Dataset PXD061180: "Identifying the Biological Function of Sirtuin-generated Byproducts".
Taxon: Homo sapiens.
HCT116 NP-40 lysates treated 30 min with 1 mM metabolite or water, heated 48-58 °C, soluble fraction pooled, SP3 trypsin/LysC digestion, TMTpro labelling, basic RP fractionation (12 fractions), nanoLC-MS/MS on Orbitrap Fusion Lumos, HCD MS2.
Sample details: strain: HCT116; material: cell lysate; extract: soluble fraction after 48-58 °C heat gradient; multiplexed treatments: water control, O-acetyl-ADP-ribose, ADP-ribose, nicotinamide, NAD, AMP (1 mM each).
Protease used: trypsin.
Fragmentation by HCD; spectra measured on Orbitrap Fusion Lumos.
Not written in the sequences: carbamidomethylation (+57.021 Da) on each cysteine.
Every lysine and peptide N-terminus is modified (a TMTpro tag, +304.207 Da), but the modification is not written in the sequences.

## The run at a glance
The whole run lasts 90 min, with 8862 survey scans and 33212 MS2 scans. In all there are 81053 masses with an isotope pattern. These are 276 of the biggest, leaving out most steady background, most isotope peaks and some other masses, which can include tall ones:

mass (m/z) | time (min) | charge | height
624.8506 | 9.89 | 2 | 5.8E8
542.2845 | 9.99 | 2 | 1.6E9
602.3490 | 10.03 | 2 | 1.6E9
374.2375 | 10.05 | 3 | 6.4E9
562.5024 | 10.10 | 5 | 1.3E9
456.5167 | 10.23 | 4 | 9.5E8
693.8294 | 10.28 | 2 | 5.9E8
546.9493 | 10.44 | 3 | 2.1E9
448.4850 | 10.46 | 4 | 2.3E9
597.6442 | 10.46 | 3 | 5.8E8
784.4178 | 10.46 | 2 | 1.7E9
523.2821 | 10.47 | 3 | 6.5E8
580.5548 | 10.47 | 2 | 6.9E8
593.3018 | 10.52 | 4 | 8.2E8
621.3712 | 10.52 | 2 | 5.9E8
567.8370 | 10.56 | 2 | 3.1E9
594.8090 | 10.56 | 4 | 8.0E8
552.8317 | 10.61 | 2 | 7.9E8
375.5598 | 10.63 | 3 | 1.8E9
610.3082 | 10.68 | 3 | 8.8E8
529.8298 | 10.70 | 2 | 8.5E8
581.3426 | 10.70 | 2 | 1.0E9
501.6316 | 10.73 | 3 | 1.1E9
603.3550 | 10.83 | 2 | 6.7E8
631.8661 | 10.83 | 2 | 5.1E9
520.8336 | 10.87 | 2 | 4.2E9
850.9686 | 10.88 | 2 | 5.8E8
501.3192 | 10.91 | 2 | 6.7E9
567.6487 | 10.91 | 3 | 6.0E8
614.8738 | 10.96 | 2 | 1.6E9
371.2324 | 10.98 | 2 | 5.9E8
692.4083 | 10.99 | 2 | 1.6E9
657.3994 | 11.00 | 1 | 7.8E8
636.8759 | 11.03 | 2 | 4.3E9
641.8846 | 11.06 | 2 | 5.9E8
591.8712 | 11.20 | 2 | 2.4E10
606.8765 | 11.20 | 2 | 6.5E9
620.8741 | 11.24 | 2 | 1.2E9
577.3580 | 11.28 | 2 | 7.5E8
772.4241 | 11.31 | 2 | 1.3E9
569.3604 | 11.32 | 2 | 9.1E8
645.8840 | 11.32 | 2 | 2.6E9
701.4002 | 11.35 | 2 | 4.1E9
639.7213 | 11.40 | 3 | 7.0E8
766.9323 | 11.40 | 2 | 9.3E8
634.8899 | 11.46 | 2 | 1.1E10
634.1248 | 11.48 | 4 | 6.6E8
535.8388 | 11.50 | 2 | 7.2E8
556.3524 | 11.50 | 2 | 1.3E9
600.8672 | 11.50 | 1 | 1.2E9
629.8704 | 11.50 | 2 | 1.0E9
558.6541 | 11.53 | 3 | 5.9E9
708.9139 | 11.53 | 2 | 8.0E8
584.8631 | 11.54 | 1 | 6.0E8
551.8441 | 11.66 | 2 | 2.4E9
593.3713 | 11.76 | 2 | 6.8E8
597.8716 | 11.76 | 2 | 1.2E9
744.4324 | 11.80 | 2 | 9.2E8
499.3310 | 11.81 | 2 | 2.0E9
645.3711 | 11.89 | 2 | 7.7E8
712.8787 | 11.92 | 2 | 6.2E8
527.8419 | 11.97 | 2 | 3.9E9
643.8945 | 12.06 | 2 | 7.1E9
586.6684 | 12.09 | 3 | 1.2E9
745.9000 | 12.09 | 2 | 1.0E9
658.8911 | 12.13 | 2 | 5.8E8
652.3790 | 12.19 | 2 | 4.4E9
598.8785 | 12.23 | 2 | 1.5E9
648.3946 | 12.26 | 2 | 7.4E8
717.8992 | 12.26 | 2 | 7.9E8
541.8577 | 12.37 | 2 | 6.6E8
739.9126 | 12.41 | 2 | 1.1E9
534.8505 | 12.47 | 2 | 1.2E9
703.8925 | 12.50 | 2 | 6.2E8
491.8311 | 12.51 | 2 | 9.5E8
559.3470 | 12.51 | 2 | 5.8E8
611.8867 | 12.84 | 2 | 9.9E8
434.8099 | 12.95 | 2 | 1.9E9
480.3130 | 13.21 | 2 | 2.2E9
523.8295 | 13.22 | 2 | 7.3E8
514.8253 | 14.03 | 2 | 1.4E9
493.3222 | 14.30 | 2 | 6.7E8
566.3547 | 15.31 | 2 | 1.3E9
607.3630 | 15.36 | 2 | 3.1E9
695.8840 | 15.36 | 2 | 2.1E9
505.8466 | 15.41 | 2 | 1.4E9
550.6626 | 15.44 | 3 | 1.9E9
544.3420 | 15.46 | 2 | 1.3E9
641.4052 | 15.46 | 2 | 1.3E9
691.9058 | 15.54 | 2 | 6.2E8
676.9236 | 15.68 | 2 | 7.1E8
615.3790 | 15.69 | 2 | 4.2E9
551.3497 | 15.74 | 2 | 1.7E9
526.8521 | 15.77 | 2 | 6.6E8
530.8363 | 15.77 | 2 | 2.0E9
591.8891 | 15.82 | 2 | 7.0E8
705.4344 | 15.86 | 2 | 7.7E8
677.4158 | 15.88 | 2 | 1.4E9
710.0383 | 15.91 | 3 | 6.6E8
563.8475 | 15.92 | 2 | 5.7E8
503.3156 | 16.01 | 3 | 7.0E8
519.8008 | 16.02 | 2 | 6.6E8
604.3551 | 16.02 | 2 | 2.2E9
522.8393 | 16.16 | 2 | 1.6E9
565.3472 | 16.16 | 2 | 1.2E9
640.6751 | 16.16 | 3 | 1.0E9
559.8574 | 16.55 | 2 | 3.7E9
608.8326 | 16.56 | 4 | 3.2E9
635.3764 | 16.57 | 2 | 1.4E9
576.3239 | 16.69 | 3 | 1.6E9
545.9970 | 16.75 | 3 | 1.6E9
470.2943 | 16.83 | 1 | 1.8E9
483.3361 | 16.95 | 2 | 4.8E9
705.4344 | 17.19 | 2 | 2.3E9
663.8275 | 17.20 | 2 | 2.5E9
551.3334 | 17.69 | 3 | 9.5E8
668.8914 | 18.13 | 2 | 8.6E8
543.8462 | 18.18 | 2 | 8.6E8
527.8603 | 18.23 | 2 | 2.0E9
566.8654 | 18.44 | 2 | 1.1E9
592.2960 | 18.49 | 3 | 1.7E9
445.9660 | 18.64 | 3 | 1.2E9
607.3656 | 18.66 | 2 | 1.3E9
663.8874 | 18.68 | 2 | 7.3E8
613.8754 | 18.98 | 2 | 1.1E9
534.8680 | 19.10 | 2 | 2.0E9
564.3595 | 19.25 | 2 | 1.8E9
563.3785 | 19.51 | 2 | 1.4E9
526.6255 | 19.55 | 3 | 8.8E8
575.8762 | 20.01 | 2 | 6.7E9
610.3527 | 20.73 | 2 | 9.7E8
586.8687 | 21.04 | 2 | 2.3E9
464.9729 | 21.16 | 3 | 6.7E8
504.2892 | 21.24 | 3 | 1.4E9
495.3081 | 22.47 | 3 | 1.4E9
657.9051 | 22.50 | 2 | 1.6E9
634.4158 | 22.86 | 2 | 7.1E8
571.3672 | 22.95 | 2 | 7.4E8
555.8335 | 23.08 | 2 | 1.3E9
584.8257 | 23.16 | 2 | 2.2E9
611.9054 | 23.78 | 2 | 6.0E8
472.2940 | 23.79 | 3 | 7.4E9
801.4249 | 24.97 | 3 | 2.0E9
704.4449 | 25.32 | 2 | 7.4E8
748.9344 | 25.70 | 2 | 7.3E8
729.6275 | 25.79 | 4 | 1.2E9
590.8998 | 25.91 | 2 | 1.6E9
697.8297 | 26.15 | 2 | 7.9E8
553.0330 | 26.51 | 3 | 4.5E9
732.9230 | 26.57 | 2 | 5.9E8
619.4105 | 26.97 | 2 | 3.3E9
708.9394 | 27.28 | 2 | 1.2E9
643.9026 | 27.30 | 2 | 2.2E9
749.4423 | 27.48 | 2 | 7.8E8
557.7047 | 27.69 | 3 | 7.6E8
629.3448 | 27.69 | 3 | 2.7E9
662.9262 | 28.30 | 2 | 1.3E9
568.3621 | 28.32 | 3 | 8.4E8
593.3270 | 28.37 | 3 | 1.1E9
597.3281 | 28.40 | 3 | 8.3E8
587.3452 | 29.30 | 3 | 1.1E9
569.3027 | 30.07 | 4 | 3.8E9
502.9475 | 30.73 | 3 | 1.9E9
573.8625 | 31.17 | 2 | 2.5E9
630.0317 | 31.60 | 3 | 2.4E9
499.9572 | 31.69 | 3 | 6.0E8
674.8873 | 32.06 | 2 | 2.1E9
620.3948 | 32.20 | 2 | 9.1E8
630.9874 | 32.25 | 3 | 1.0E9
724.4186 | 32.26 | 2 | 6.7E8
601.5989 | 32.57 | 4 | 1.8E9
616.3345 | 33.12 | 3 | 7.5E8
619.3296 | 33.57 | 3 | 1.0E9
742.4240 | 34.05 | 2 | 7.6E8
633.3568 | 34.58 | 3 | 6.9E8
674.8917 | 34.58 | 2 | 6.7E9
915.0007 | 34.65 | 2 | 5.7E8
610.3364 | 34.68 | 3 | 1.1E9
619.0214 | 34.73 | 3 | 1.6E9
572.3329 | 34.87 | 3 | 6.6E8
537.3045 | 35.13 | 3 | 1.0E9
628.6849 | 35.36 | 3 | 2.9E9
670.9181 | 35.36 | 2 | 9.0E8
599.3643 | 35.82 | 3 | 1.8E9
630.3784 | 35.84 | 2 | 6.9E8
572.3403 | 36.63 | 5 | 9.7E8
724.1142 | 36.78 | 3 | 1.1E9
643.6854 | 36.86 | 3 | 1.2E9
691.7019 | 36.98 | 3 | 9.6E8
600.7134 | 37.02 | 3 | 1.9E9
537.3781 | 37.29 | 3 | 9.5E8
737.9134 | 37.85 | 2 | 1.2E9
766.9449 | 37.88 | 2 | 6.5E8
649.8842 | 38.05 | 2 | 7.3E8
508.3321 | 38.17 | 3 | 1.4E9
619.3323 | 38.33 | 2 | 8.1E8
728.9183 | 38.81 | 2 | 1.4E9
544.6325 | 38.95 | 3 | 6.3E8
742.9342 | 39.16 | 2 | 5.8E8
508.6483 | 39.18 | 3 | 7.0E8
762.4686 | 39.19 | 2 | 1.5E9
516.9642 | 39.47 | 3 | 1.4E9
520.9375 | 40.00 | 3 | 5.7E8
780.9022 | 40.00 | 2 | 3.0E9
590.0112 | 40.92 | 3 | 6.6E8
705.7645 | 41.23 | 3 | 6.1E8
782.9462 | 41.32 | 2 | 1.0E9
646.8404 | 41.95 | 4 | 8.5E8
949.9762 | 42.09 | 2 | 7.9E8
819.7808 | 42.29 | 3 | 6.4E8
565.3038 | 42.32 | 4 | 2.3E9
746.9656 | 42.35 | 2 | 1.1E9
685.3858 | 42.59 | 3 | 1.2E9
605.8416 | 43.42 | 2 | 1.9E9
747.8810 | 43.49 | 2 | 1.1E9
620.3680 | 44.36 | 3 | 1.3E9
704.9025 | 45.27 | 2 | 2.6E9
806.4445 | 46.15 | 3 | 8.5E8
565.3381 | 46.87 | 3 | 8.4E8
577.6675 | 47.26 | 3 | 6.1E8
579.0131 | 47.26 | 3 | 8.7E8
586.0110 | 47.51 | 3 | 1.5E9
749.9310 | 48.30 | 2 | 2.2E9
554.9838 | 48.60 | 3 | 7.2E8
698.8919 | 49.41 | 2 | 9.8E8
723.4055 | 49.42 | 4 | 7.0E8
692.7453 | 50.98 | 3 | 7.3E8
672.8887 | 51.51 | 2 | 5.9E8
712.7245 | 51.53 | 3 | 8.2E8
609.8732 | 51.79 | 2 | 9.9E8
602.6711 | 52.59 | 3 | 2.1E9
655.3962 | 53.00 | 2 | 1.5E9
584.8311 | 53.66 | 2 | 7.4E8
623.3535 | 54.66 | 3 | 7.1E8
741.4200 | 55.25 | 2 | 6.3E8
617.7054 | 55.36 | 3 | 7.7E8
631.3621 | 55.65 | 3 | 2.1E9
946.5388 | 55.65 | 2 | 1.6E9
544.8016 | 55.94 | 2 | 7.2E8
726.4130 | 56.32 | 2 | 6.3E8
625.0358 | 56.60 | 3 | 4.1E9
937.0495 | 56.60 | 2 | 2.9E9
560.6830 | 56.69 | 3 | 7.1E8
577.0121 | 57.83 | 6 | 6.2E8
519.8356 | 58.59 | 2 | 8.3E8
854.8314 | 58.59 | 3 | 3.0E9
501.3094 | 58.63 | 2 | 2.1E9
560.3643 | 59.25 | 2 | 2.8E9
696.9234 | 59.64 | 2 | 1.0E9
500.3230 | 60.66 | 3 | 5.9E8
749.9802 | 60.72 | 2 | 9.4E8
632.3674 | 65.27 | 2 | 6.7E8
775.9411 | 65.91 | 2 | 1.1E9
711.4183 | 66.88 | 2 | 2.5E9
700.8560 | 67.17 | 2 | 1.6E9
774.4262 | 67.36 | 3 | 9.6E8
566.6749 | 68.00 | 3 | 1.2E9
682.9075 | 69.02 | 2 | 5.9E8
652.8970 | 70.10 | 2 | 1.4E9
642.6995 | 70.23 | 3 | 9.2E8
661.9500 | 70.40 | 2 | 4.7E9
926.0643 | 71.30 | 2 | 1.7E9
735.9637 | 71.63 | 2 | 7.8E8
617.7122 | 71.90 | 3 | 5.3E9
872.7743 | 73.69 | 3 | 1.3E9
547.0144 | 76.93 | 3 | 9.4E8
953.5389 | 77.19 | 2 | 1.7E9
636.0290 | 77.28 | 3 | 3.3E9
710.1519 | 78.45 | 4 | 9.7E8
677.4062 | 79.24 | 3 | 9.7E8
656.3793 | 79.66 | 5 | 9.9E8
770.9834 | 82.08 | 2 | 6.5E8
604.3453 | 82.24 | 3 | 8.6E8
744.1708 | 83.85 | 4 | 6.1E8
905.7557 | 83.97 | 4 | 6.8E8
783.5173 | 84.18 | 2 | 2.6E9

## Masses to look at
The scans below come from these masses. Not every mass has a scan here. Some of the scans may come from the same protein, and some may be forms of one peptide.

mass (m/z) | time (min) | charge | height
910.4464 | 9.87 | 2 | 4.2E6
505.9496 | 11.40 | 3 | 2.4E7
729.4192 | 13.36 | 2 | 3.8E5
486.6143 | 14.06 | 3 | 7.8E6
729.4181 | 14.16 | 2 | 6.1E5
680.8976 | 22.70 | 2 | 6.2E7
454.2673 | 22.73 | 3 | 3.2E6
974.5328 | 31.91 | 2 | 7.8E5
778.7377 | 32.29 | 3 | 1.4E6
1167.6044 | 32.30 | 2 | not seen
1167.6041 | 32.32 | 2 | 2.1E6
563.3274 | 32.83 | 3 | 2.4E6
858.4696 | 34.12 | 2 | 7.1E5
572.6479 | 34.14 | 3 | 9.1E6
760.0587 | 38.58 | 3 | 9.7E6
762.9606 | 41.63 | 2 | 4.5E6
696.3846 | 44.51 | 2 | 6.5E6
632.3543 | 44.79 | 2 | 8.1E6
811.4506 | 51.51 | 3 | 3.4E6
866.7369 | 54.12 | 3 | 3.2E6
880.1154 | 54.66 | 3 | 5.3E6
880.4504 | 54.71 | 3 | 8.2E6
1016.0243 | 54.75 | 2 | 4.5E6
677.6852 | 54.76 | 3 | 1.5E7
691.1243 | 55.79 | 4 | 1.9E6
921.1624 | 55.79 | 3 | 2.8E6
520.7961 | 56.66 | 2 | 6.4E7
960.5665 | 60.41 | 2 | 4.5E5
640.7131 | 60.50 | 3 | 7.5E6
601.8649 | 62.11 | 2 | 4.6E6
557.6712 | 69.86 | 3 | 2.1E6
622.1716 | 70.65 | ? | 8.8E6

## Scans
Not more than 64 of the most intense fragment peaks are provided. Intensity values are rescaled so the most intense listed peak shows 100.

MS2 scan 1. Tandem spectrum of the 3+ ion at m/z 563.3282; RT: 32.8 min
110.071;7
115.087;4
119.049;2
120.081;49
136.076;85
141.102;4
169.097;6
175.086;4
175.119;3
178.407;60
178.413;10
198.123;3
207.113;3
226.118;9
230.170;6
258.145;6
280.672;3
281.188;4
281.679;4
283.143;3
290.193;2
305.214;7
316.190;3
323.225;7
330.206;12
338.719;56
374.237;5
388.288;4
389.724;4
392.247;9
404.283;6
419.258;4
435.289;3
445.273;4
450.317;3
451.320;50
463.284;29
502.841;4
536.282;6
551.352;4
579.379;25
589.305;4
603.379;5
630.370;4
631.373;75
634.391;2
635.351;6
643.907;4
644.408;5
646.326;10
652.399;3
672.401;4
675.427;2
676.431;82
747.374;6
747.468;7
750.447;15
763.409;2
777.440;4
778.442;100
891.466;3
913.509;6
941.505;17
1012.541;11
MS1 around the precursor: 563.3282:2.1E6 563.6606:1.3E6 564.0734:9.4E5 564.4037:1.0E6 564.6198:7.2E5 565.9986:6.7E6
Interpreted peaks: 451.32 -> y1 | 579.38 -> y2 | 290.19 -> y2 2+ | 676.43 -> y3 | 338.72 -> y3 2+ | 747.47 -> y4 | 374.24 -> y4 2+ | 392.25 -> b1 | 463.28 -> b2 | 631.37 -> b4 | 778.44 -> b5 | 941.51 -> b6 | 1012.54 -> b7 | 281.68 -> y2-NH3 2+ | 330.21 -> y3-NH3 2+ | 445.27 -> b2-H2O | 435.29 -> a2 | 603.38 -> a4 | 750.45 -> a5 | 913.51 -> a6 | 141.10 -> internal AP-CO | 169.10 -> internal AP | 198.12 -> internal PQ-CO | 226.12 -> internal PQ | 120.08 -> Imm-F | 136.08 -> Imm-Y | 305.21 -> whole tag
Candidates: {"SAPAFYAPQK": "firm, 99%"}

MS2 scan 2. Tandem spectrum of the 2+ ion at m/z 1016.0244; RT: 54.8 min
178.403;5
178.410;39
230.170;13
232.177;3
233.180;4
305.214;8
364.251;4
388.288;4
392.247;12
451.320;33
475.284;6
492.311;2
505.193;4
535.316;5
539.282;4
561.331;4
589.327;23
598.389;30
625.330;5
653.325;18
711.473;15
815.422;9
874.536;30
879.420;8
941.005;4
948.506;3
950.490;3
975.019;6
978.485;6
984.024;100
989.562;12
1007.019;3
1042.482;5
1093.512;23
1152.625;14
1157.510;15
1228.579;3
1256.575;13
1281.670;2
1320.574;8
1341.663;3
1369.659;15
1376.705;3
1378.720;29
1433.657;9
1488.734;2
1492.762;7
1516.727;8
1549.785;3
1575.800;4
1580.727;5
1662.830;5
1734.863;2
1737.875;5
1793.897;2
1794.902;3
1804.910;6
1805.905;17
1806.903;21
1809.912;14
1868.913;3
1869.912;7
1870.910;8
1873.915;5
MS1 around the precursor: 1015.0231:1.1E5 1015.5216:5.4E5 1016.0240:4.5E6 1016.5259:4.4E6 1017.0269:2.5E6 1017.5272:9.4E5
Interpreted peaks: 451.32 -> y1 | 598.39 -> y2 | 711.47 -> y3 | 874.54 -> y4 | 989.56 -> y5 | 1152.63 -> y6 | 1281.67 -> y7 | 1378.72 -> y8 | 1492.76 -> y9 | 392.25 -> b1 | 539.28 -> b2 | 653.33 -> b3 | 879.42 -> b5 | 1042.48 -> b6 | 1157.51 -> b7 | 1320.57 -> b8 | 1433.66 -> b9 | 1580.73 -> b10 | 1575.80 -> y10-CH4SO | 475.28 -> b2-CH4SO | 589.33 -> b3-CH4SO | 815.42 -> b5-CH4SO | 978.49 -> b6-CH4SO | 1093.51 -> b7-CH4SO | 1256.58 -> b8-CH4SO | 1369.66 -> b9-CH4SO | 1516.73 -> b10-CH4SO | 364.25 -> a1 | 625.33 -> a3 | 984.02 -> parent-CH4SO 2+ | 1007.02 -> parent-H2O 2+ | 505.19 -> internal PEYD | 305.21 -> whole tag
Candidates: {"SM(ox)NPEYDYLFK": "firm, 99%"}

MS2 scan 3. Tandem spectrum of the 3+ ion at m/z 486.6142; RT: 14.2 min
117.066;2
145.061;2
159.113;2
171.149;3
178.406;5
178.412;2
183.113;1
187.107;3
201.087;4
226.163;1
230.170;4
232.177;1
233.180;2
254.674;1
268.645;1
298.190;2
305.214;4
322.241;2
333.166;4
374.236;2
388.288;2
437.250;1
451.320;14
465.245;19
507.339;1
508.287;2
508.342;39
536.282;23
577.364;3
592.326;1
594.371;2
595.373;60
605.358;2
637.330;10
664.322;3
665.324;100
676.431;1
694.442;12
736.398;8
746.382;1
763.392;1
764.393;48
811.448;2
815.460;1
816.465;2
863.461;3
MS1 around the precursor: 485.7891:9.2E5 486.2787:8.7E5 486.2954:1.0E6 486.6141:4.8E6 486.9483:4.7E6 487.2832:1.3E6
Interpreted peaks: 451.32 -> y1 | 226.16 -> y1 2+ | 508.34 -> y2 | 254.67 -> y2 2+ | 595.37 -> y3 | 298.19 -> y3 2+ | 694.44 -> y4 | 465.25 -> b1 | 536.28 -> b2 | 665.32 -> b3 | 764.39 -> b4 | 863.46 -> b5 | 577.36 -> y3-H2O | 676.43 -> y4-H2O | 746.38 -> b4-H2O | 437.25 -> a1 | 508.29 -> a2 | 637.33 -> a3 | 736.40 -> a4 | 117.07 -> internal SG-CO | 145.06 -> internal SG | 159.11 -> internal VS-CO | 187.11 -> internal VS | 201.09 -> internal AE | 305.21 -> whole tag
Candidates: {"CAEVVSGK": "firm, 99%"}

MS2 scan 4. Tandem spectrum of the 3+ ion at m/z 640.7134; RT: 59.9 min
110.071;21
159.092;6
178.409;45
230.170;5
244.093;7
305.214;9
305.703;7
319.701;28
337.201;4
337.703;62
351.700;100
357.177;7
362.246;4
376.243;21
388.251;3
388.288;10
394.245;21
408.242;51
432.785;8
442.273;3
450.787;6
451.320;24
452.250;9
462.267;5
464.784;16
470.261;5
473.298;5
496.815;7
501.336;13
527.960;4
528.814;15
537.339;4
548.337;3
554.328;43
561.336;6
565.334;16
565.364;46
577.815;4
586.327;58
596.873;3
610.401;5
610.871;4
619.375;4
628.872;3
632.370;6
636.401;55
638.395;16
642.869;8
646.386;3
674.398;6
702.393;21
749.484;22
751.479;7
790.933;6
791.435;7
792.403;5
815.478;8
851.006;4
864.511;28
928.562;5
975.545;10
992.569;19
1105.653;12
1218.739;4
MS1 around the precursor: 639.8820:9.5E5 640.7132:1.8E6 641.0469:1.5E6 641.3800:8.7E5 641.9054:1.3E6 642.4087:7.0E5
Interpreted peaks: 451.32 -> y1 | 565.36 -> y2 | 636.40 -> y3 | 749.48 -> y4 | 864.51 -> y5 | 992.57 -> y6 | 1105.65 -> y7 | 1218.74 -> y8 | 452.25 -> b1 | 565.33 -> b2 | 702.39 -> b3 | 351.70 -> b3 2+ | 815.48 -> b4 | 408.24 -> b4 2+ | 928.56 -> b5 | 464.78 -> b5 2+ | 528.81 -> b6 2+ | 586.33 -> b7 2+ | 642.87 -> b8 2+ | 548.34 -> y2-NH3 | 619.38 -> y3-NH3 | 975.55 -> y6-NH3 | 501.34 -> b2-CH4SO | 638.40 -> b3-CH4SO | 751.48 -> b4-CH4SO | 577.82 -> b7-NH3 2+ | 537.34 -> a2 | 674.40 -> a3 | 244.09 -> internal QD | 357.18 -> internal LQD | 470.26 -> internal LLQD | 110.07 -> Imm-H | 305.21 -> whole tag
Candidates: {"M(ox)LHLLQDLANK": "firm, 99%"}

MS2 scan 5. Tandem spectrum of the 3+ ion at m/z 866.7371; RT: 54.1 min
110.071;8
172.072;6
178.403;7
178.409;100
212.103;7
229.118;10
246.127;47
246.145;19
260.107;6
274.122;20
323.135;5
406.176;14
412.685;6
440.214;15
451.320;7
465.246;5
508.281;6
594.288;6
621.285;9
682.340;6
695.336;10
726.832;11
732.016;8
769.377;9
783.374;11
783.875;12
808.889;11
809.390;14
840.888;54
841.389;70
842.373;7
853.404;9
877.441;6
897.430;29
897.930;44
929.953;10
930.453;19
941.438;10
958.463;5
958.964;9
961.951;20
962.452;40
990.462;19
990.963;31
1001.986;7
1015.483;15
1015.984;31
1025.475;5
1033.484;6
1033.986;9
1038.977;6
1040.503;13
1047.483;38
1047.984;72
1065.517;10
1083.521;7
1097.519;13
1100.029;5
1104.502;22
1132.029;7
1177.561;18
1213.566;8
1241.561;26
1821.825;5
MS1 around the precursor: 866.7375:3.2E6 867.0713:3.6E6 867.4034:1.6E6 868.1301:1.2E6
Interpreted peaks: 246.15 -> y2 | 406.18 -> y3 | 465.25 -> b1 | 594.29 -> b2 | 695.34 -> b3 | 842.37 -> b4 | 941.44 -> b5 | 1104.50 -> b6 | 1241.56 -> b7 | 621.29 -> b7 2+ | 726.83 -> b9 2+ | 783.37 -> b10 2+ | 840.89 -> b11 2+ | 897.43 -> b12 2+ | 961.95 -> b13 2+ | 990.46 -> b14 2+ | 1047.48 -> b15 2+ | 229.12 -> y2-NH3 | 877.44 -> b5-CH4SO | 1040.50 -> b6-CH4SO | 1177.56 -> b7-CH4SO | 1038.98 -> b15-NH3 2+ | 1213.57 -> a7 | 440.21 -> internal PNID | 682.34 -> internal PNIDLE | 110.07 -> Imm-H | 783.88 -> b10 2+ isotope | 841.39 -> b11 2+ isotope | 897.93 -> b12 2+ isotope | 962.45 -> b13 2+ isotope | 990.96 -> b14 2+ isotope | 1047.98 -> b15 2+ isotope
Candidates: {"CETM(ox)VYHPNIDLEGNVCLN": "firm, 99%"}

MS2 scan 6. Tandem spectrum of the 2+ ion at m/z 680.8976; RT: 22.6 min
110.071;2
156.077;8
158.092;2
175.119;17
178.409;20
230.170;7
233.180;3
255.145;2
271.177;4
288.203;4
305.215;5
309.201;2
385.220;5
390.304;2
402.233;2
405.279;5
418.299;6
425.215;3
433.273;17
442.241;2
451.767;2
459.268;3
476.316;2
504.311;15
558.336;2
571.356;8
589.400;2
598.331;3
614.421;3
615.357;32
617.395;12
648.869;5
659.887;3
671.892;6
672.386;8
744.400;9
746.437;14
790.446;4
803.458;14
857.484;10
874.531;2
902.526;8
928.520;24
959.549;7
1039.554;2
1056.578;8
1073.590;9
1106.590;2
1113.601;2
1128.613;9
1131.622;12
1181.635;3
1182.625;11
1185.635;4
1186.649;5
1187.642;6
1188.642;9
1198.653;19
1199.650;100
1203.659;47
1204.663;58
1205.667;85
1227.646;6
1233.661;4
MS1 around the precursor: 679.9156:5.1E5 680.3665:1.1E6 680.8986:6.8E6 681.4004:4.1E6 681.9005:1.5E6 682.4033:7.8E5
Interpreted peaks: 175.12 -> y1 | 288.20 -> y2 | 459.27 -> y4 | 558.34 -> y5 | 615.36 -> y6 | 744.40 -> y7 | 857.48 -> y8 | 928.52 -> y9 | 433.27 -> b1 | 504.31 -> b2 | 617.40 -> b3 | 746.44 -> b4 | 803.46 -> b5 | 902.53 -> b6 | 959.55 -> b7 | 1073.59 -> b8 | 158.09 -> y1-NH3 | 271.18 -> y2-NH3 | 385.22 -> y3-NH3 | 442.24 -> y4-NH3 | 598.33 -> y6-NH3 | 405.28 -> a1 | 476.32 -> a2 | 589.40 -> a3 | 874.53 -> a6 | 671.89 -> parent-H2O 2+ | 672.39 -> parent-NH3 2+ | 305.22 -> whole tag
Candidates: {"QAIEGVGNLR": "firm, 99%"}

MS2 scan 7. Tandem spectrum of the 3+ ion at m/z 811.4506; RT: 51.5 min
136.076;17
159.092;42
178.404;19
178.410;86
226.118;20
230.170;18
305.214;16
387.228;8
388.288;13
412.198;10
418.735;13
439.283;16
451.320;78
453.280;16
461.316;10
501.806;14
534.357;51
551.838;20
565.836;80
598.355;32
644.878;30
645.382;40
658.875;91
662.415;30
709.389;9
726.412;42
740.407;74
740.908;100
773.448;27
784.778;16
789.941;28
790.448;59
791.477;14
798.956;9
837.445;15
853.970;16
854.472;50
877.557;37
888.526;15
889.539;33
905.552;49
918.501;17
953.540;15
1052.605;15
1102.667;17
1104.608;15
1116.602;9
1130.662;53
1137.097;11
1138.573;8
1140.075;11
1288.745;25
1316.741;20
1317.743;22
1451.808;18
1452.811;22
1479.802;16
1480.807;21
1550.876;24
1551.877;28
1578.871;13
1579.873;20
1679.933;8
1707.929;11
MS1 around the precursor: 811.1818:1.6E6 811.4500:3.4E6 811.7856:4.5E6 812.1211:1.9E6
Interpreted peaks: 451.32 -> y1 | 598.36 -> y2 | 726.41 -> y3 | 854.47 -> y4 | 953.54 -> y5 | 1116.60 -> y6 | 461.32 -> b1 | 905.55 -> b5 | 453.28 -> b5 2+ | 501.81 -> b6 2+ | 1130.66 -> b7 | 565.84 -> b7 2+ | 1316.74 -> b8 | 658.88 -> b8 2+ | 1479.80 -> b9 | 740.41 -> b9 2+ | 1578.87 -> b10 | 789.94 -> b10 2+ | 853.97 -> b11 2+ | 534.36 -> y2-CH4SO | 662.42 -> y3-CH4SO | 709.39 -> y3-NH3 | 837.45 -> y4-NH3 | 889.54 -> y5-CH4SO | 1052.61 -> y6-CH4SO | 888.53 -> b5-NH3 | 877.56 -> a5 | 1102.67 -> a7 | 1288.75 -> a8 | 1451.81 -> a9 | 1550.88 -> a10 | 226.12 -> internal PQ | 412.20 -> internal PQW | 136.08 -> Imm-Y | 159.09 -> Imm-W | 305.21 -> whole tag | 740.91 -> b9 2+ isotope | 1317.74 -> b8 isotope | 1452.81 -> a9 isotope | 1480.81 -> b9 isotope | 1551.88 -> a10 isotope | 1579.87 -> b10 isotope
Candidates: {"RPTFVPQWYVQQM(ox)K": "firm, 99%"}

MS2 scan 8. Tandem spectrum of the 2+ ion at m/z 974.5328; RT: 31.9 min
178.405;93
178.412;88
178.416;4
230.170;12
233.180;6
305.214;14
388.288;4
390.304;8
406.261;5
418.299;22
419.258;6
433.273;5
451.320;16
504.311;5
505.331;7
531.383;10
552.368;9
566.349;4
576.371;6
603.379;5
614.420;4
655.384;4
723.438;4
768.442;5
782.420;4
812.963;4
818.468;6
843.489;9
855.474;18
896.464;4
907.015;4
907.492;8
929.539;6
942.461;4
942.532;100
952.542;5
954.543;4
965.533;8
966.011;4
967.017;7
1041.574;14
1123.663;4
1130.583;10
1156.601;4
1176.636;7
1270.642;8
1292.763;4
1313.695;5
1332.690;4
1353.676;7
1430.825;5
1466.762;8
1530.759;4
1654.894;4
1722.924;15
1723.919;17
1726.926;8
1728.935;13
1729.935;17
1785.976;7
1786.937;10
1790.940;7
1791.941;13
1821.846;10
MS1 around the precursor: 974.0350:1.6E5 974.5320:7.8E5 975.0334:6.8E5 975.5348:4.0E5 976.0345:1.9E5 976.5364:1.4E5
Interpreted peaks: 451.32 -> y1 | 552.37 -> y2 | 768.44 -> y4 | 855.47 -> y5 | 954.54 -> y6 | 1041.57 -> y7 | 1156.60 -> y8 | 1270.64 -> y9 | 1530.76 -> y11 | 418.30 -> b1 | 531.38 -> b2 | 907.49 -> b5 | 1353.68 -> y10-CH4SO | 1466.76 -> y11-CH4SO | 614.42 -> b3-CH4SO | 843.49 -> b5-CH4SO | 1332.69 -> b10-CH4SO | 390.30 -> a1 | 942.53 -> parent-CH4SO 2+ | 965.53 -> parent-H2O 2+ | 966.01 -> parent-NH3 2+ | 305.21 -> whole tag
Candidates: {"LLM(ox)NDSVSSETK": "firm, 99%"}

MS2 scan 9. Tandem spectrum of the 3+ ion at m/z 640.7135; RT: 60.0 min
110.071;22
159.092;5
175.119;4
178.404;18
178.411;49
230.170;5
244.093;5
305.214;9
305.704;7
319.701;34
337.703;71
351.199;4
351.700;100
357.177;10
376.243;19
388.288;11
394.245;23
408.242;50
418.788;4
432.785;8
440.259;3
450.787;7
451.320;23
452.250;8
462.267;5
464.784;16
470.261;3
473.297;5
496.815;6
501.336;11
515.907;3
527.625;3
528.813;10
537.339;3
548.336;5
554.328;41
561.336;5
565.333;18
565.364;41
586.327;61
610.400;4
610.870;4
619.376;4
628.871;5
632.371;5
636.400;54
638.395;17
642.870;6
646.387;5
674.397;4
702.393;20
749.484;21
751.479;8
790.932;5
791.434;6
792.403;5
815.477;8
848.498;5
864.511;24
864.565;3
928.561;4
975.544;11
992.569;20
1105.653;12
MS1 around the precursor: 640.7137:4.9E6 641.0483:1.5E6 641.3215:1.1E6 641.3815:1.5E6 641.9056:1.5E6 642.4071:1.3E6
Same precursor as scan 4 and at about the same time. The peaks in common include scan 4's b8 2+, y1, y2, y3, y4, y5, y6 and y7.
Interpreted peaks: 451.32 -> y1 | 565.36 -> y2 | 636.40 -> y3 | 749.48 -> y4 | 864.51 -> y5 | 992.57 -> y6 | 1105.65 -> y7 | 452.25 -> b1 | 565.33 -> b2 | 702.39 -> b3 | 351.70 -> b3 2+ | 815.48 -> b4 | 408.24 -> b4 2+ | 928.56 -> b5 | 464.78 -> b5 2+ | 528.81 -> b6 2+ | 586.33 -> b7 2+ | 642.87 -> b8 2+ | 548.34 -> y2-NH3 | 619.38 -> y3-NH3 | 975.54 -> y6-NH3 | 501.34 -> b2-CH4SO | 638.40 -> b3-CH4SO | 751.48 -> b4-CH4SO | 864.57 -> b5-CH4SO | 537.34 -> a2 | 674.40 -> a3 | 244.09 -> internal QD | 357.18 -> internal LQD | 470.26 -> internal LLQD | 110.07 -> Imm-H | 305.21 -> whole tag
Candidates: {"M(ox)LHLLQDLANK": "firm, 99%"}

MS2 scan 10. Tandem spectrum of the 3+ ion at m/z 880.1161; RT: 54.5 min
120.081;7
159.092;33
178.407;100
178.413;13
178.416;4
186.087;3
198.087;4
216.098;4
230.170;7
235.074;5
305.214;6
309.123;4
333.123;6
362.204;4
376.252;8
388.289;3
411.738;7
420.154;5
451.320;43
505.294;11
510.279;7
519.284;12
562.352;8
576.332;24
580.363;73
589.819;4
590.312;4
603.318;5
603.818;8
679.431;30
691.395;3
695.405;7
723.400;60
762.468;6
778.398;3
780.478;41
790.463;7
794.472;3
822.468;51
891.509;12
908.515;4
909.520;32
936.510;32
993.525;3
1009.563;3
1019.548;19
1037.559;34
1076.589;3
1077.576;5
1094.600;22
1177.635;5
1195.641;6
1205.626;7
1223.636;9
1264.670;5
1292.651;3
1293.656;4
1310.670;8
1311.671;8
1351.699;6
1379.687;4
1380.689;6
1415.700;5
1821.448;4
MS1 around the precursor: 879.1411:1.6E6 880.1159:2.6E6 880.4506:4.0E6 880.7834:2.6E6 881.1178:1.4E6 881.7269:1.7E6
Interpreted peaks: 451.32 -> y1 | 580.36 -> y2 | 679.43 -> y3 | 780.48 -> y4 | 909.52 -> y5 | 1094.60 -> y7 | 1415.70 -> y10 | 376.25 -> b1 | 505.29 -> b2 | 576.33 -> b3 | 723.40 -> b4 | 822.47 -> b5 | 936.51 -> b6 | 1037.56 -> b7 | 1223.64 -> b8 | 1310.67 -> b9 | 562.35 -> y2-H2O | 762.47 -> y4-H2O | 891.51 -> y5-H2O | 1076.59 -> y7-H2O | 1077.58 -> y7-NH3 | 1177.64 -> y8-CH4SO | 1264.67 -> y9-CH4SO | 1351.70 -> y10-CH4SO | 1019.55 -> b7-H2O | 1205.63 -> b8-H2O | 1292.65 -> b9-H2O | 1379.69 -> b10-H2O | 695.41 -> a4 | 794.47 -> a5 | 908.52 -> a6 | 1009.56 -> a7 | 1195.64 -> a8 | 186.09 -> internal GQ | 198.09 -> internal NT-H2O | 216.10 -> internal NT | 235.07 -> internal SM(ox) | 333.12 -> internal M(ox)GQ | 420.15 -> internal SM(ox)GQ | 120.08 -> Imm-F | 159.09 -> Imm-W | 305.21 -> whole tag | 1293.66 -> b9-H2O isotope | 1311.67 -> b9 isotope | 1380.69 -> b10-H2O isotope
Candidates: {"AEAFVNTWSSM(ox)GQETVEK": "firm, 99%"}

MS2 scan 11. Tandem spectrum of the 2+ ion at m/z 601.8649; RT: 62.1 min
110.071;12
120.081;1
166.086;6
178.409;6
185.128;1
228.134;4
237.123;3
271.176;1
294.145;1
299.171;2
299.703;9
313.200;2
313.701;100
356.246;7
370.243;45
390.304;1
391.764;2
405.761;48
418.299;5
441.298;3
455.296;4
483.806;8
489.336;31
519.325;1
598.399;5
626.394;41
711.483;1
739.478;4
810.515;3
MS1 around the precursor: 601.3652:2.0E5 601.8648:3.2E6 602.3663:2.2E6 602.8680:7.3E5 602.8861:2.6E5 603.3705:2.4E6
Interpreted peaks: 166.09 -> y1 | 237.12 -> y2 | 294.15 -> y3 | 418.30 -> b1 | 489.34 -> b2 | 626.39 -> b3 | 739.48 -> b4 | 370.24 -> b4 2+ | 810.52 -> b5 | 405.76 -> b5 2+ | 455.30 -> b6 2+ | 483.81 -> b7 2+ | 519.33 -> b8 2+ | 390.30 -> a1 | 598.40 -> a3 | 711.48 -> a4 | 185.13 -> internal IA | 228.13 -> internal AVG | 299.17 -> internal AVGA | 110.07 -> Imm-H | 120.08 -> Imm-F
Candidates: {"LAHIAVGAF": "firm, 99%"}

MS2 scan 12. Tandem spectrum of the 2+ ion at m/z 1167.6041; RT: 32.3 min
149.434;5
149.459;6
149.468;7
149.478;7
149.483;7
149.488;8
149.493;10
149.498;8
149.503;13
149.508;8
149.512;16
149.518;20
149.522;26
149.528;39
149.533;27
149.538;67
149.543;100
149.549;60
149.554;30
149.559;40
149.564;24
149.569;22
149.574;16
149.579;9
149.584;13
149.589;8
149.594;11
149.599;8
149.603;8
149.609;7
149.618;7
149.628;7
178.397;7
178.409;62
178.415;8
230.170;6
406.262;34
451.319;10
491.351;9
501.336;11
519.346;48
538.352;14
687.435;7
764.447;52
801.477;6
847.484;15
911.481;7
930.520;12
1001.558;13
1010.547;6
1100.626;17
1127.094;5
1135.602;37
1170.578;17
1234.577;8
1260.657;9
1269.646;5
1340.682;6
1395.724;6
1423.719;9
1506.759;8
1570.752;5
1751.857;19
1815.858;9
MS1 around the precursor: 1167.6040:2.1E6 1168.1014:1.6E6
Interpreted peaks: 451.32 -> y1 | 538.35 -> y2 | 764.45 -> y4 | 911.48 -> y5 | 1234.58 -> y7 | 1815.86 -> y13 | 406.26 -> b1 | 519.35 -> b2 | 687.44 -> b4 | 801.48 -> b5 | 930.52 -> b6 | 1001.56 -> b7 | 1100.63 -> b8 | 1260.66 -> b9 | 1423.72 -> b10 | 1570.75 -> b11 | 847.48 -> y5-CH4SO | 1010.55 -> y6-CH4SO | 1170.58 -> y7-CH4SO | 1269.65 -> y8-CH4SO | 1340.68 -> y9-CH4SO | 1751.86 -> y13-CH4SO | 501.34 -> b2-H2O | 1506.76 -> b11-CH4SO | 491.35 -> a2 | 1395.72 -> a10 | 1135.60 -> parent-CH4SO 2+
Candidates: {"TIPANEAVCYM(ox)PESK": "firm, 99%"}

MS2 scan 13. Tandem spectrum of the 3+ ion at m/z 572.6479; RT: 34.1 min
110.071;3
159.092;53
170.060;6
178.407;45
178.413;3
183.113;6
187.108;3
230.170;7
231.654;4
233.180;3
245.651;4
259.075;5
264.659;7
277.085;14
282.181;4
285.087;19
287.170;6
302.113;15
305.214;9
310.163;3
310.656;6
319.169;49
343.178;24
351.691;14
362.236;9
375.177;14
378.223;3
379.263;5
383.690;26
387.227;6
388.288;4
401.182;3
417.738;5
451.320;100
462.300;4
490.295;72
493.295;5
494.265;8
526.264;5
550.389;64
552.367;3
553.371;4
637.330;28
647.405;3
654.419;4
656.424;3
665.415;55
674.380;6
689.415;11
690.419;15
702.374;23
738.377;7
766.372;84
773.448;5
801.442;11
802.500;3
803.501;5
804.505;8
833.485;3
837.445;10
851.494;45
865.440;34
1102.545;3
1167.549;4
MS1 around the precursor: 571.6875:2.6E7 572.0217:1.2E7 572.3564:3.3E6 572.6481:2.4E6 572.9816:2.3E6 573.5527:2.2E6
Interpreted peaks: 451.32 -> y1 | 550.39 -> y2 | 665.42 -> y3 | 851.49 -> y4 | 362.24 -> b1 | 490.30 -> b2 | 637.33 -> b3 | 766.37 -> b4 | 865.44 -> b5 | 647.41 -> y3-H2O | 833.49 -> y4-H2O | 417.74 -> y4-NH3 2+ | 702.37 -> b4-CH4SO | 801.44 -> b5-CH4SO | 1102.55 -> b7-CH4SO | 462.30 -> a2 | 738.38 -> a4 | 837.45 -> a5 | 259.08 -> internal M(ox)E-H2O | 277.09 -> internal M(ox)E | 302.11 -> internal WD | 401.18 -> internal VWD | 159.09 -> Imm-W | 305.21 -> whole tag
Candidates: {"GQM(ox)EVWDVK": "firm, 99%"}

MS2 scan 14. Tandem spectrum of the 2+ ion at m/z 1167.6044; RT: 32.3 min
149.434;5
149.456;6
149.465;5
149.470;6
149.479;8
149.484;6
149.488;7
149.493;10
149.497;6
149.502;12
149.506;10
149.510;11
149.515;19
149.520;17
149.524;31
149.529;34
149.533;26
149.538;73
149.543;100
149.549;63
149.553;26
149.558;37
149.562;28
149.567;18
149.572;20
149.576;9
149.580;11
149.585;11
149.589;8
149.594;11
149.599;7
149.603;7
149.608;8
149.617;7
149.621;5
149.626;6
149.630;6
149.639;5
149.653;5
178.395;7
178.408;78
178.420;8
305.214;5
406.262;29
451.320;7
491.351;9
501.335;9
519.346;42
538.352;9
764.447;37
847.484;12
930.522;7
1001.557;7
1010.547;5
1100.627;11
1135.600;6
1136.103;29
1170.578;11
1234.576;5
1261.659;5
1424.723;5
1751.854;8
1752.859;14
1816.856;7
Same precursor as scan 12 and at about the same time. Recurring here: that scan's b2, b6, b7, b8, y1, y2, y4 and y7.
Interpreted peaks: 451.32 -> y1 | 538.35 -> y2 | 764.45 -> y4 | 1234.58 -> y7 | 406.26 -> b1 | 519.35 -> b2 | 930.52 -> b6 | 1001.56 -> b7 | 1100.63 -> b8 | 847.48 -> y5-CH4SO | 1010.55 -> y6-CH4SO | 1170.58 -> y7-CH4SO | 1751.85 -> y13-CH4SO | 501.34 -> b2-H2O | 491.35 -> a2 | 1135.60 -> parent-CH4SO 2+ | 305.21 -> whole tag | 1752.86 -> y13-CH4SO isotope
Candidates: {"TIPANEAVCYM(ox)PESK": "firm, 99%"}

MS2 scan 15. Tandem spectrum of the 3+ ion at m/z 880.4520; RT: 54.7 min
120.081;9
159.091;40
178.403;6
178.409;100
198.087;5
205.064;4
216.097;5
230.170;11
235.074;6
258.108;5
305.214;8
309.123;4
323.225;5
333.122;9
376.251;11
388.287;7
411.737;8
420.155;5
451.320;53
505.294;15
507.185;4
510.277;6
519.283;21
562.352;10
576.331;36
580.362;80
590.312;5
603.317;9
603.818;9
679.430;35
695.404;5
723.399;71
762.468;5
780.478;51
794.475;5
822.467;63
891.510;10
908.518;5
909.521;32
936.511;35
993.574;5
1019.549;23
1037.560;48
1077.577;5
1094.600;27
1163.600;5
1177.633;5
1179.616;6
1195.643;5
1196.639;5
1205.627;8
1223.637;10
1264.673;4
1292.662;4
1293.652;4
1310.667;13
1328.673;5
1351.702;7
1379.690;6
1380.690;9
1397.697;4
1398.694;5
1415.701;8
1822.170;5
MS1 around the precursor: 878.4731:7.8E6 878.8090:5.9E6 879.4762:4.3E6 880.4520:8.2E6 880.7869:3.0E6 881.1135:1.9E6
Interpreted peaks: 451.32 -> y1 | 580.36 -> y2 | 679.43 -> y3 | 780.48 -> y4 | 909.52 -> y5 | 1094.60 -> y7 | 1328.67 -> y9 | 1415.70 -> y10 | 376.25 -> b1 | 505.29 -> b2 | 576.33 -> b3 | 723.40 -> b4 | 822.47 -> b5 | 936.51 -> b6 | 1037.56 -> b7 | 1223.64 -> b8 | 1310.67 -> b9 | 1397.70 -> b10 | 562.35 -> y2-H2O | 762.47 -> y4-H2O | 891.51 -> y5-H2O | 1077.58 -> y7-NH3 | 1177.63 -> y8-CH4SO | 1264.67 -> y9-CH4SO | 1351.70 -> y10-CH4SO | 1019.55 -> b7-H2O | 1205.63 -> b8-H2O | 1292.66 -> b9-H2O | 1293.65 -> b9-NH3 | 1379.69 -> b10-H2O | 695.40 -> a4 | 794.48 -> a5 | 908.52 -> a6 | 1195.64 -> a8 | 198.09 -> internal NT-H2O | 205.06 -> internal M(ox)G | 216.10 -> internal NT | 235.07 -> internal SM(ox) | 258.11 -> internal QE | 333.12 -> internal M(ox)GQ | 420.16 -> internal SM(ox)GQ | 120.08 -> Imm-F | 159.09 -> Imm-W | 305.21 -> whole tag | 1196.64 -> a8 isotope | 1380.69 -> b10-H2O isotope | 1398.69 -> b10 isotope
Candidates: {"AEAFVNTWSSM(ox)GQETVEK at M+1": "firm, 99%"}

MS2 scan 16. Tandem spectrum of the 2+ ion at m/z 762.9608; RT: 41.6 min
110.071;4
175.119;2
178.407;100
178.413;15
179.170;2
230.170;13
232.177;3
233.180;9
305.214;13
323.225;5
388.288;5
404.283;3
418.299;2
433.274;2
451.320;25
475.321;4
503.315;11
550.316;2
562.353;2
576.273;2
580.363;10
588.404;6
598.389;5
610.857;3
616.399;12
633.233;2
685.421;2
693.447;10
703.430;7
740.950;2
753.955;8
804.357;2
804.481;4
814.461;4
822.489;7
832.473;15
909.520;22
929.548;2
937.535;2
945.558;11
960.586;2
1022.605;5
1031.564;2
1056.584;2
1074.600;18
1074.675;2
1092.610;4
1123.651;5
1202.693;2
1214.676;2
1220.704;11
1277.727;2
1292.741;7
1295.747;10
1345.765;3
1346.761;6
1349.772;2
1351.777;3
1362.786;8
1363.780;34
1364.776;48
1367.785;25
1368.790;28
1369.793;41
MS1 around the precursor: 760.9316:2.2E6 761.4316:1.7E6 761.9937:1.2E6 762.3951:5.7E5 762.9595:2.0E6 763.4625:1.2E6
Interpreted peaks: 451.32 -> y1 | 580.36 -> y2 | 693.45 -> y3 | 822.49 -> y4 | 909.52 -> y5 | 1022.61 -> y6 | 1123.65 -> y7 | 503.32 -> b2 | 616.40 -> b3 | 703.43 -> b4 | 832.47 -> b5 | 945.56 -> b6 | 1074.60 -> b7 | 562.35 -> y2-H2O | 804.48 -> y4-H2O | 598.39 -> b3-H2O | 685.42 -> b4-H2O | 814.46 -> b5-H2O | 1056.58 -> b7-H2O | 475.32 -> a2 | 588.40 -> a3 | 753.96 -> parent-H2O 2+ | 305.21 -> whole tag
Candidates: {"PTLSELEK": "firm, 99%"}

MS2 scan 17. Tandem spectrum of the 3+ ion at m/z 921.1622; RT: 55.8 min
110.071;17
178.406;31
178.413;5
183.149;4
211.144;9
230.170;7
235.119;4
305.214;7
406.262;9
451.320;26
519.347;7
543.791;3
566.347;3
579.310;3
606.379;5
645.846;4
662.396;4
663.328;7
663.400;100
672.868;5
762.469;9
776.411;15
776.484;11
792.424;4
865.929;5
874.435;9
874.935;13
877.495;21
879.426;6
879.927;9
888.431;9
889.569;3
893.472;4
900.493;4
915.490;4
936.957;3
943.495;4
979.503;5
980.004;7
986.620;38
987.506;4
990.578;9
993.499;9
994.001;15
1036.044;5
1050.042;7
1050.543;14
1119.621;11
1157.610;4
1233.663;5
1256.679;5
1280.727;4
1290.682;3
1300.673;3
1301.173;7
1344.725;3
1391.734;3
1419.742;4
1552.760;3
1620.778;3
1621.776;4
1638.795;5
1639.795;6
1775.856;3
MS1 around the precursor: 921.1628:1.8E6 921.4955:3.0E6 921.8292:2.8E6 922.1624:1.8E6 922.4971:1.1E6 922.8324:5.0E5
Interpreted peaks: 451.32 -> y1 | 566.35 -> y2 | 776.48 -> y4 | 889.57 -> y5 | 986.62 -> y6 | 406.26 -> b1 | 519.35 -> b2 | 606.38 -> b3 | 663.40 -> b4 | 762.47 -> b5 | 877.50 -> b6 | 990.58 -> b7 | 1119.62 -> b8 | 1233.66 -> b9 | 1290.68 -> b10 | 1391.73 -> b11 | 1638.80 -> b13 | 1775.86 -> b14 | 888.43 -> b14 2+ | 936.96 -> b15 2+ | 993.50 -> b16 2+ | 1050.04 -> b17 2+ | 1620.78 -> b13-H2O | 1621.78 -> b13-NH3 | 879.43 -> b14-H2O 2+ | 915.49 -> parent-NH3 3+ | 183.15 -> internal PL-CO | 211.14 -> internal PL | 235.12 -> internal HP | 110.07 -> Imm-H | 305.21 -> whole tag | 879.93 -> b14-H2O 2+ isotope | 994.00 -> b16 2+ isotope | 1050.54 -> b17 2+ isotope | 1639.80 -> b13 isotope
Candidates: {"TLSGVDLENGTCSHPLIPDK": "firm, 99%"}

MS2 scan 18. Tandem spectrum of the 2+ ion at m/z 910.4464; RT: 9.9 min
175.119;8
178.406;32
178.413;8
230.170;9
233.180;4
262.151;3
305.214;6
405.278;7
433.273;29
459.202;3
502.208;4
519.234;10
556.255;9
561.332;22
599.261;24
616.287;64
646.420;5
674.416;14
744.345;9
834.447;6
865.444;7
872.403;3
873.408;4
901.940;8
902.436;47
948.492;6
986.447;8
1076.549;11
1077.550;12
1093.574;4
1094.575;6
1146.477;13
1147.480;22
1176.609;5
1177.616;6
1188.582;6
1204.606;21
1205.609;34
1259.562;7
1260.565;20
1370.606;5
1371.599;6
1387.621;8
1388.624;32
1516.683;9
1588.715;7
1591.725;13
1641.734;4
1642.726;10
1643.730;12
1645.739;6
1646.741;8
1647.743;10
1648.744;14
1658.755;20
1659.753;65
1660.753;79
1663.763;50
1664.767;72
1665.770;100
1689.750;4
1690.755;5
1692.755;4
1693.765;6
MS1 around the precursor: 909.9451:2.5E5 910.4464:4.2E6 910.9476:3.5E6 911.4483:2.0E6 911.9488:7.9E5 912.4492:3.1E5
Interpreted peaks: 175.12 -> y1 | 262.15 -> y2 | 519.23 -> y4 | 616.29 -> y5 | 744.35 -> y6 | 872.40 -> y7 | 986.45 -> y8 | 1146.48 -> y9 | 1259.56 -> y10 | 1387.62 -> y11 | 433.27 -> b1 | 561.33 -> b2 | 674.42 -> b3 | 834.45 -> b4 | 948.49 -> b5 | 1076.55 -> b6 | 1204.61 -> b7 | 502.21 -> y4-NH3 | 599.26 -> y5-NH3 | 1370.61 -> y11-NH3 | 405.28 -> a1 | 646.42 -> a3 | 1176.61 -> a7 | 901.94 -> parent-NH3 2+ | 305.21 -> whole tag | 1077.55 -> b6 isotope | 1177.62 -> a7 isotope | 1371.60 -> y11-NH3 isotope
Candidates: {"QQICNQQPPCSR": "firm, 99%"}

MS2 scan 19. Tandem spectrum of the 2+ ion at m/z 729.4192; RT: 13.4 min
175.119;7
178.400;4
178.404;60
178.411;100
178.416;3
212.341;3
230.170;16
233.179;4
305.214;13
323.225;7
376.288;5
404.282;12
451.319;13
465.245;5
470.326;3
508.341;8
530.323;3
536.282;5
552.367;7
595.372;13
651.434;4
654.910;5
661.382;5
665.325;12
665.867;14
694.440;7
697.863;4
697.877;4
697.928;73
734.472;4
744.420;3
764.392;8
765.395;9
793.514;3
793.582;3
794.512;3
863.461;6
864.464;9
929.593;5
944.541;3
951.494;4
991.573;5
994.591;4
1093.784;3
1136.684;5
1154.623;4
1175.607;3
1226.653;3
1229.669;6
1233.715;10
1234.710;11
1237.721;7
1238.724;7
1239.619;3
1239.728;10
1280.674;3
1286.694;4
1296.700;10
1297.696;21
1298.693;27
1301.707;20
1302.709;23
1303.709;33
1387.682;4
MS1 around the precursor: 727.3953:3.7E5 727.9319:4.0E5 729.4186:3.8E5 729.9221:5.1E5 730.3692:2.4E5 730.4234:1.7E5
The same neutral mass as scan 3, at another charge. The peaks in common include scan 3's b2, b3, b4, b5, y1, y2, y3 and y4.
Interpreted peaks: 451.32 -> y1 | 508.34 -> y2 | 595.37 -> y3 | 694.44 -> y4 | 793.51 -> y5 | 465.25 -> b1 | 536.28 -> b2 | 665.33 -> b3 | 764.39 -> b4 | 863.46 -> b5 | 305.21 -> whole tag
Candidates: {"CAEVVSGK": "good, 90%"}

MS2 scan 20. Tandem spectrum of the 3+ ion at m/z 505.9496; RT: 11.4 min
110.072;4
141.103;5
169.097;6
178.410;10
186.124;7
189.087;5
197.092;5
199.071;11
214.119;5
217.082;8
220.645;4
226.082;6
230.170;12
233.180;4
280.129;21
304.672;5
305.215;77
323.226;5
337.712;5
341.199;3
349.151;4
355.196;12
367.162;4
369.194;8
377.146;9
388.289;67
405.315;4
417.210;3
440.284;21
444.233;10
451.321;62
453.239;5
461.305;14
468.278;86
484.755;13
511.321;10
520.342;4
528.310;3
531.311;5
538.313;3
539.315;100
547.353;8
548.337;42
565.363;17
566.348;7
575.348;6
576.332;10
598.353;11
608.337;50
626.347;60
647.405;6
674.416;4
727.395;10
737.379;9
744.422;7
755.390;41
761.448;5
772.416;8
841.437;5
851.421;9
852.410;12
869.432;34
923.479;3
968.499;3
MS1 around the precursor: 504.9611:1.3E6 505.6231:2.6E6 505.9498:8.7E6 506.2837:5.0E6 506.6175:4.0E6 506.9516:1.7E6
Interpreted peaks: 451.32 -> y1 | 548.34 -> y2 | 647.41 -> y3 | 761.45 -> y4 | 468.28 -> b1 | 539.32 -> b2 | 626.35 -> b3 | 755.39 -> b4 | 869.43 -> b5 | 968.50 -> b6 | 531.31 -> y2-NH3 | 744.42 -> y4-NH3 | 608.34 -> b3-H2O | 737.38 -> b4-H2O | 851.42 -> b5-H2O | 852.41 -> b5-NH3 | 440.28 -> a1 | 511.32 -> a2 | 598.35 -> a3 | 727.40 -> a4 | 841.44 -> a5 | 169.10 -> internal VN(-nh3)-CO | 186.12 -> internal NV-CO | 189.09 -> internal SE-CO | 197.09 -> internal VN(-nh3) | 199.07 -> internal SE-H2O | 214.12 -> internal NV | 217.08 -> internal SE | 305.22 -> whole tag
Candidates: {"YASENVN(-nh3)K": "fair, 75%", "anything else": "speculative, 25%"}

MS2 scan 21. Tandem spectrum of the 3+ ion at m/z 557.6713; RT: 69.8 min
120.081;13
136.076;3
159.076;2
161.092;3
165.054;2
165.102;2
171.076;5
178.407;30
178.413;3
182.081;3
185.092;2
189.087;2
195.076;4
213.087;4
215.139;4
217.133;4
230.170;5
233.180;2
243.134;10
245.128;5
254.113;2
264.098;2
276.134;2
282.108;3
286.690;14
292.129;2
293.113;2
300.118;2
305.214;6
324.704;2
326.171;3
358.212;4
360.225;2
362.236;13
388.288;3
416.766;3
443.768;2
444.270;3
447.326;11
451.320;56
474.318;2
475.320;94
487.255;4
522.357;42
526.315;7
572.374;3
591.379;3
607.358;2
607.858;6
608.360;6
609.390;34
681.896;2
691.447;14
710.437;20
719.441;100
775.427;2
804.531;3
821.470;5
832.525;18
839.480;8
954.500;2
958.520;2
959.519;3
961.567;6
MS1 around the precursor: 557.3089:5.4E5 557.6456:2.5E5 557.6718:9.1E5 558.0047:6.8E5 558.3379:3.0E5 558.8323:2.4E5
Interpreted peaks: 451.32 -> y1 | 522.36 -> y2 | 609.39 -> y3 | 710.44 -> y4 | 839.48 -> y5 | 362.24 -> b1 | 475.32 -> b2 | 572.37 -> b3 | 719.44 -> b4 | 832.53 -> b5 | 961.57 -> b6 | 591.38 -> y3-H2O | 821.47 -> y5-H2O | 447.33 -> a2 | 691.45 -> a4 | 804.53 -> a5 | 159.08 -> internal SA | 161.09 -> internal TS-CO | 171.08 -> internal TS-H2O | 189.09 -> internal TS | 215.14 -> internal LE-CO | 217.13 -> internal PF-CO | 243.13 -> internal LE | 245.13 -> internal PF | 358.21 -> internal IPF | 487.26 -> internal PFLE | 120.08 -> Imm-F | 305.21 -> whole tag
Candidates: {"GIPFLETSAK": "firm, 98%"}

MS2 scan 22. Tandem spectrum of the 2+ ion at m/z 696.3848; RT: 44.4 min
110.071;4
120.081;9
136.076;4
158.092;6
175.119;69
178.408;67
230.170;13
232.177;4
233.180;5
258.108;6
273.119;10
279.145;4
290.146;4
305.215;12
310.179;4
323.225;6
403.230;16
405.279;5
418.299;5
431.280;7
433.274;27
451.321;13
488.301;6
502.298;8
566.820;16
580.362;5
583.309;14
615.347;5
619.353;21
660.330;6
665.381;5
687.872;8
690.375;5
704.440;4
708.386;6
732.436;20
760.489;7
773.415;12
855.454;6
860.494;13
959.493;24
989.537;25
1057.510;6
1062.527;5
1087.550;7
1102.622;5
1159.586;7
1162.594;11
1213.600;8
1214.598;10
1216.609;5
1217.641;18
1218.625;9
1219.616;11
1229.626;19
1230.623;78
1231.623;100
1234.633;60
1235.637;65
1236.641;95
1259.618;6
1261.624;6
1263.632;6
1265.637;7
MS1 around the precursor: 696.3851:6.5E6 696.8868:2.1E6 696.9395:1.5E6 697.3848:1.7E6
Interpreted peaks: 175.12 -> y1 | 290.15 -> y2 | 403.23 -> y3 | 660.33 -> y5 | 773.42 -> y6 | 959.49 -> y7 | 433.27 -> b1 | 619.35 -> b2 | 732.44 -> b3 | 860.49 -> b4 | 989.54 -> b5 | 1102.62 -> b6 | 1217.64 -> b7 | 158.09 -> y1-NH3 | 273.12 -> y2-NH3 | 405.28 -> a1 | 704.44 -> a3 | 687.87 -> parent-NH3 2+ | 305.22 -> whole tag
Candidates: {"QWLQEIDR": "firm, 99%"}

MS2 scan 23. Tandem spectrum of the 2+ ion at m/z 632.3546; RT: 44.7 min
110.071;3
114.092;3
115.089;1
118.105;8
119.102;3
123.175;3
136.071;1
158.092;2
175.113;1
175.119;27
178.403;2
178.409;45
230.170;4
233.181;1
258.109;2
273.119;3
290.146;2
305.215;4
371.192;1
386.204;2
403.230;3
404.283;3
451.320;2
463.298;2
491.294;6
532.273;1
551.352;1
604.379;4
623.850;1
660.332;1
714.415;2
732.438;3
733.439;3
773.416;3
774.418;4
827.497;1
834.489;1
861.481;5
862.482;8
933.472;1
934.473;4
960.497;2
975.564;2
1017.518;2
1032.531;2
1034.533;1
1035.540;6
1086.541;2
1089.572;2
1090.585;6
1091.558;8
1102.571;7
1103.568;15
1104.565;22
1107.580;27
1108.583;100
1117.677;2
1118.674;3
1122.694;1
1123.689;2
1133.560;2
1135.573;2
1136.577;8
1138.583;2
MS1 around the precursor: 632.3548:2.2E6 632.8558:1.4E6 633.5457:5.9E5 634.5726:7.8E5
Compared with scan 22, this peptide measures about 128.06 Da lighter. Recurring here: that scan's y1, y2, y3, y5 and y6. Shifted by that mass: that scan's b2 to 491.29 (b1 here), b3 to 604.38 (b2 here), b4 to 732.44 (b3 here), b5 to 861.48 (b4 here).
Interpreted peaks: 175.12 -> y1 | 290.15 -> y2 | 403.23 -> y3 | 532.27 -> y4 | 660.33 -> y5 | 773.42 -> y6 | 491.29 -> b1 | 604.38 -> b2 | 732.44 -> b3 | 861.48 -> b4 | 158.09 -> y1-NH3 | 273.12 -> y2-NH3 | 386.20 -> y3-NH3 | 463.30 -> a1 | 305.22 -> whole tag
Candidates: {"WLQEIDR": "firm, 99%"}

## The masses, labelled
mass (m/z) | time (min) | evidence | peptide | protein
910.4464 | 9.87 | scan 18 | QQICNQQPPCSR | ZC3HAV1
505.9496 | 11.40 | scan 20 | YASENVN(-nh3)K (uncertain) | RAB1A (or a close relative), if the peptide is right
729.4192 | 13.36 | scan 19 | CAEVVSGK | IARS2
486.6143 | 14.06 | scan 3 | CAEVVSGK | IARS2
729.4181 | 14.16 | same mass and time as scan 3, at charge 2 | CAEVVSGK | IARS2
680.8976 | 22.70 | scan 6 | QAIEGVGNLR | SUPT5H
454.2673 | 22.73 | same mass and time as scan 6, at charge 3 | QAIEGVGNLR | SUPT5H
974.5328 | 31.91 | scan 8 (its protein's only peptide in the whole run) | LLM(ox)NDSVSSETK | AP4E1 (rests on one peptide)
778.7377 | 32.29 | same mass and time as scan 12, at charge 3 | TIPANEAVCYM(ox)PESK | IARS2
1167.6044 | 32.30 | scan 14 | TIPANEAVCYM(ox)PESK | IARS2
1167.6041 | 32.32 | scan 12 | TIPANEAVCYM(ox)PESK | IARS2
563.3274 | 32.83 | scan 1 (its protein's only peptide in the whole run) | SAPAFYAPQK | ZYX (rests on one peptide)
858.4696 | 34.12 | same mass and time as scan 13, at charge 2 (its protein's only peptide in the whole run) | GQM(ox)EVWDVK | EIF2A (rests on one peptide)
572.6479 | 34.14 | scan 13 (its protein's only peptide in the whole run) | GQM(ox)EVWDVK | EIF2A (rests on one peptide)
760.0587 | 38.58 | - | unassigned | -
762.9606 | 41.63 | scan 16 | PTLSELEK | SUPT5H
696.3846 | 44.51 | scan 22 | QWLQEIDR | RAB1A (or a close relative)
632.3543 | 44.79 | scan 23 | WLQEIDR | RAB1A (or a close relative)
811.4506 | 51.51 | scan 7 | RPTFVPQWYVQQM(ox)K | ZC3HAV1
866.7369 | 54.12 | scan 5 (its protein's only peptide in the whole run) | CETM(ox)VYHPNIDLEGNVCLN | UBE2M (rests on one peptide)
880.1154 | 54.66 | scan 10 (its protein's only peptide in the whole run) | AEAFVNTWSSM(ox)GQETVEK | COMMD10 (rests on one peptide)
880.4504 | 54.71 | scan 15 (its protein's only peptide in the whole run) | AEAFVNTWSSM(ox)GQETVEK at M+1 | COMMD10 (rests on one peptide)
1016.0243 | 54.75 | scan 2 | SM(ox)NPEYDYLFK | RAB1A
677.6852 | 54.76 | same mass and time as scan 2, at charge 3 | SM(ox)NPEYDYLFK | RAB1A
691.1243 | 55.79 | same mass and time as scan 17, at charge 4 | TLSGVDLENGTCSHPLIPDK | IARS2
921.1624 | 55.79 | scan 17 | TLSGVDLENGTCSHPLIPDK | IARS2
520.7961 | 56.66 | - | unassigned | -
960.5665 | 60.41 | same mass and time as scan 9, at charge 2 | M(ox)LHLLQDLANK | IARS2
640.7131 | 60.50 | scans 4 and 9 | M(ox)LHLLQDLANK | IARS2
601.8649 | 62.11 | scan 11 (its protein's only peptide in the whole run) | LAHIAVGAF | RFT1 (rests on one peptide)
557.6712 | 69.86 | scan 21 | GIPFLETSAK | RAB1A (or a close relative)
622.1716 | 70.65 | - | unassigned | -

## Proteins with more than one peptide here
- Scans 2, 21, 22 and 23: 4 peptides of Ras-related protein Rab-1A (RAB1A, P62820). These scans cover residues 3-13, 104-111 and 147-156 of its 205 residues. 3 of the peptides could also come from a close relative. Scan 20 may belong here too.
- Scans 3, 4, 9, 12, 14, 17 and 19: 4 peptides of Isoleucine--tRNA ligase, mitochondrial (IARS2, Q9NSE4). These scans cover residues 303-317, 353-372, 759-769 and 1005-1012 of its 1012 residues.
- Scans 6 and 16: 2 peptides of Transcription elongation factor SPT5 (SUPT5H, O00267). These scans cover residues 237-246 and 388-395 of its 1087 residues.
- Scans 7 and 18: 2 peptides of Zinc finger CCCH-type antiviral protein 1 (ZC3HAV1, Q7Z2W4). These scans cover residues 159-170 and 682-695 of its 902 residues.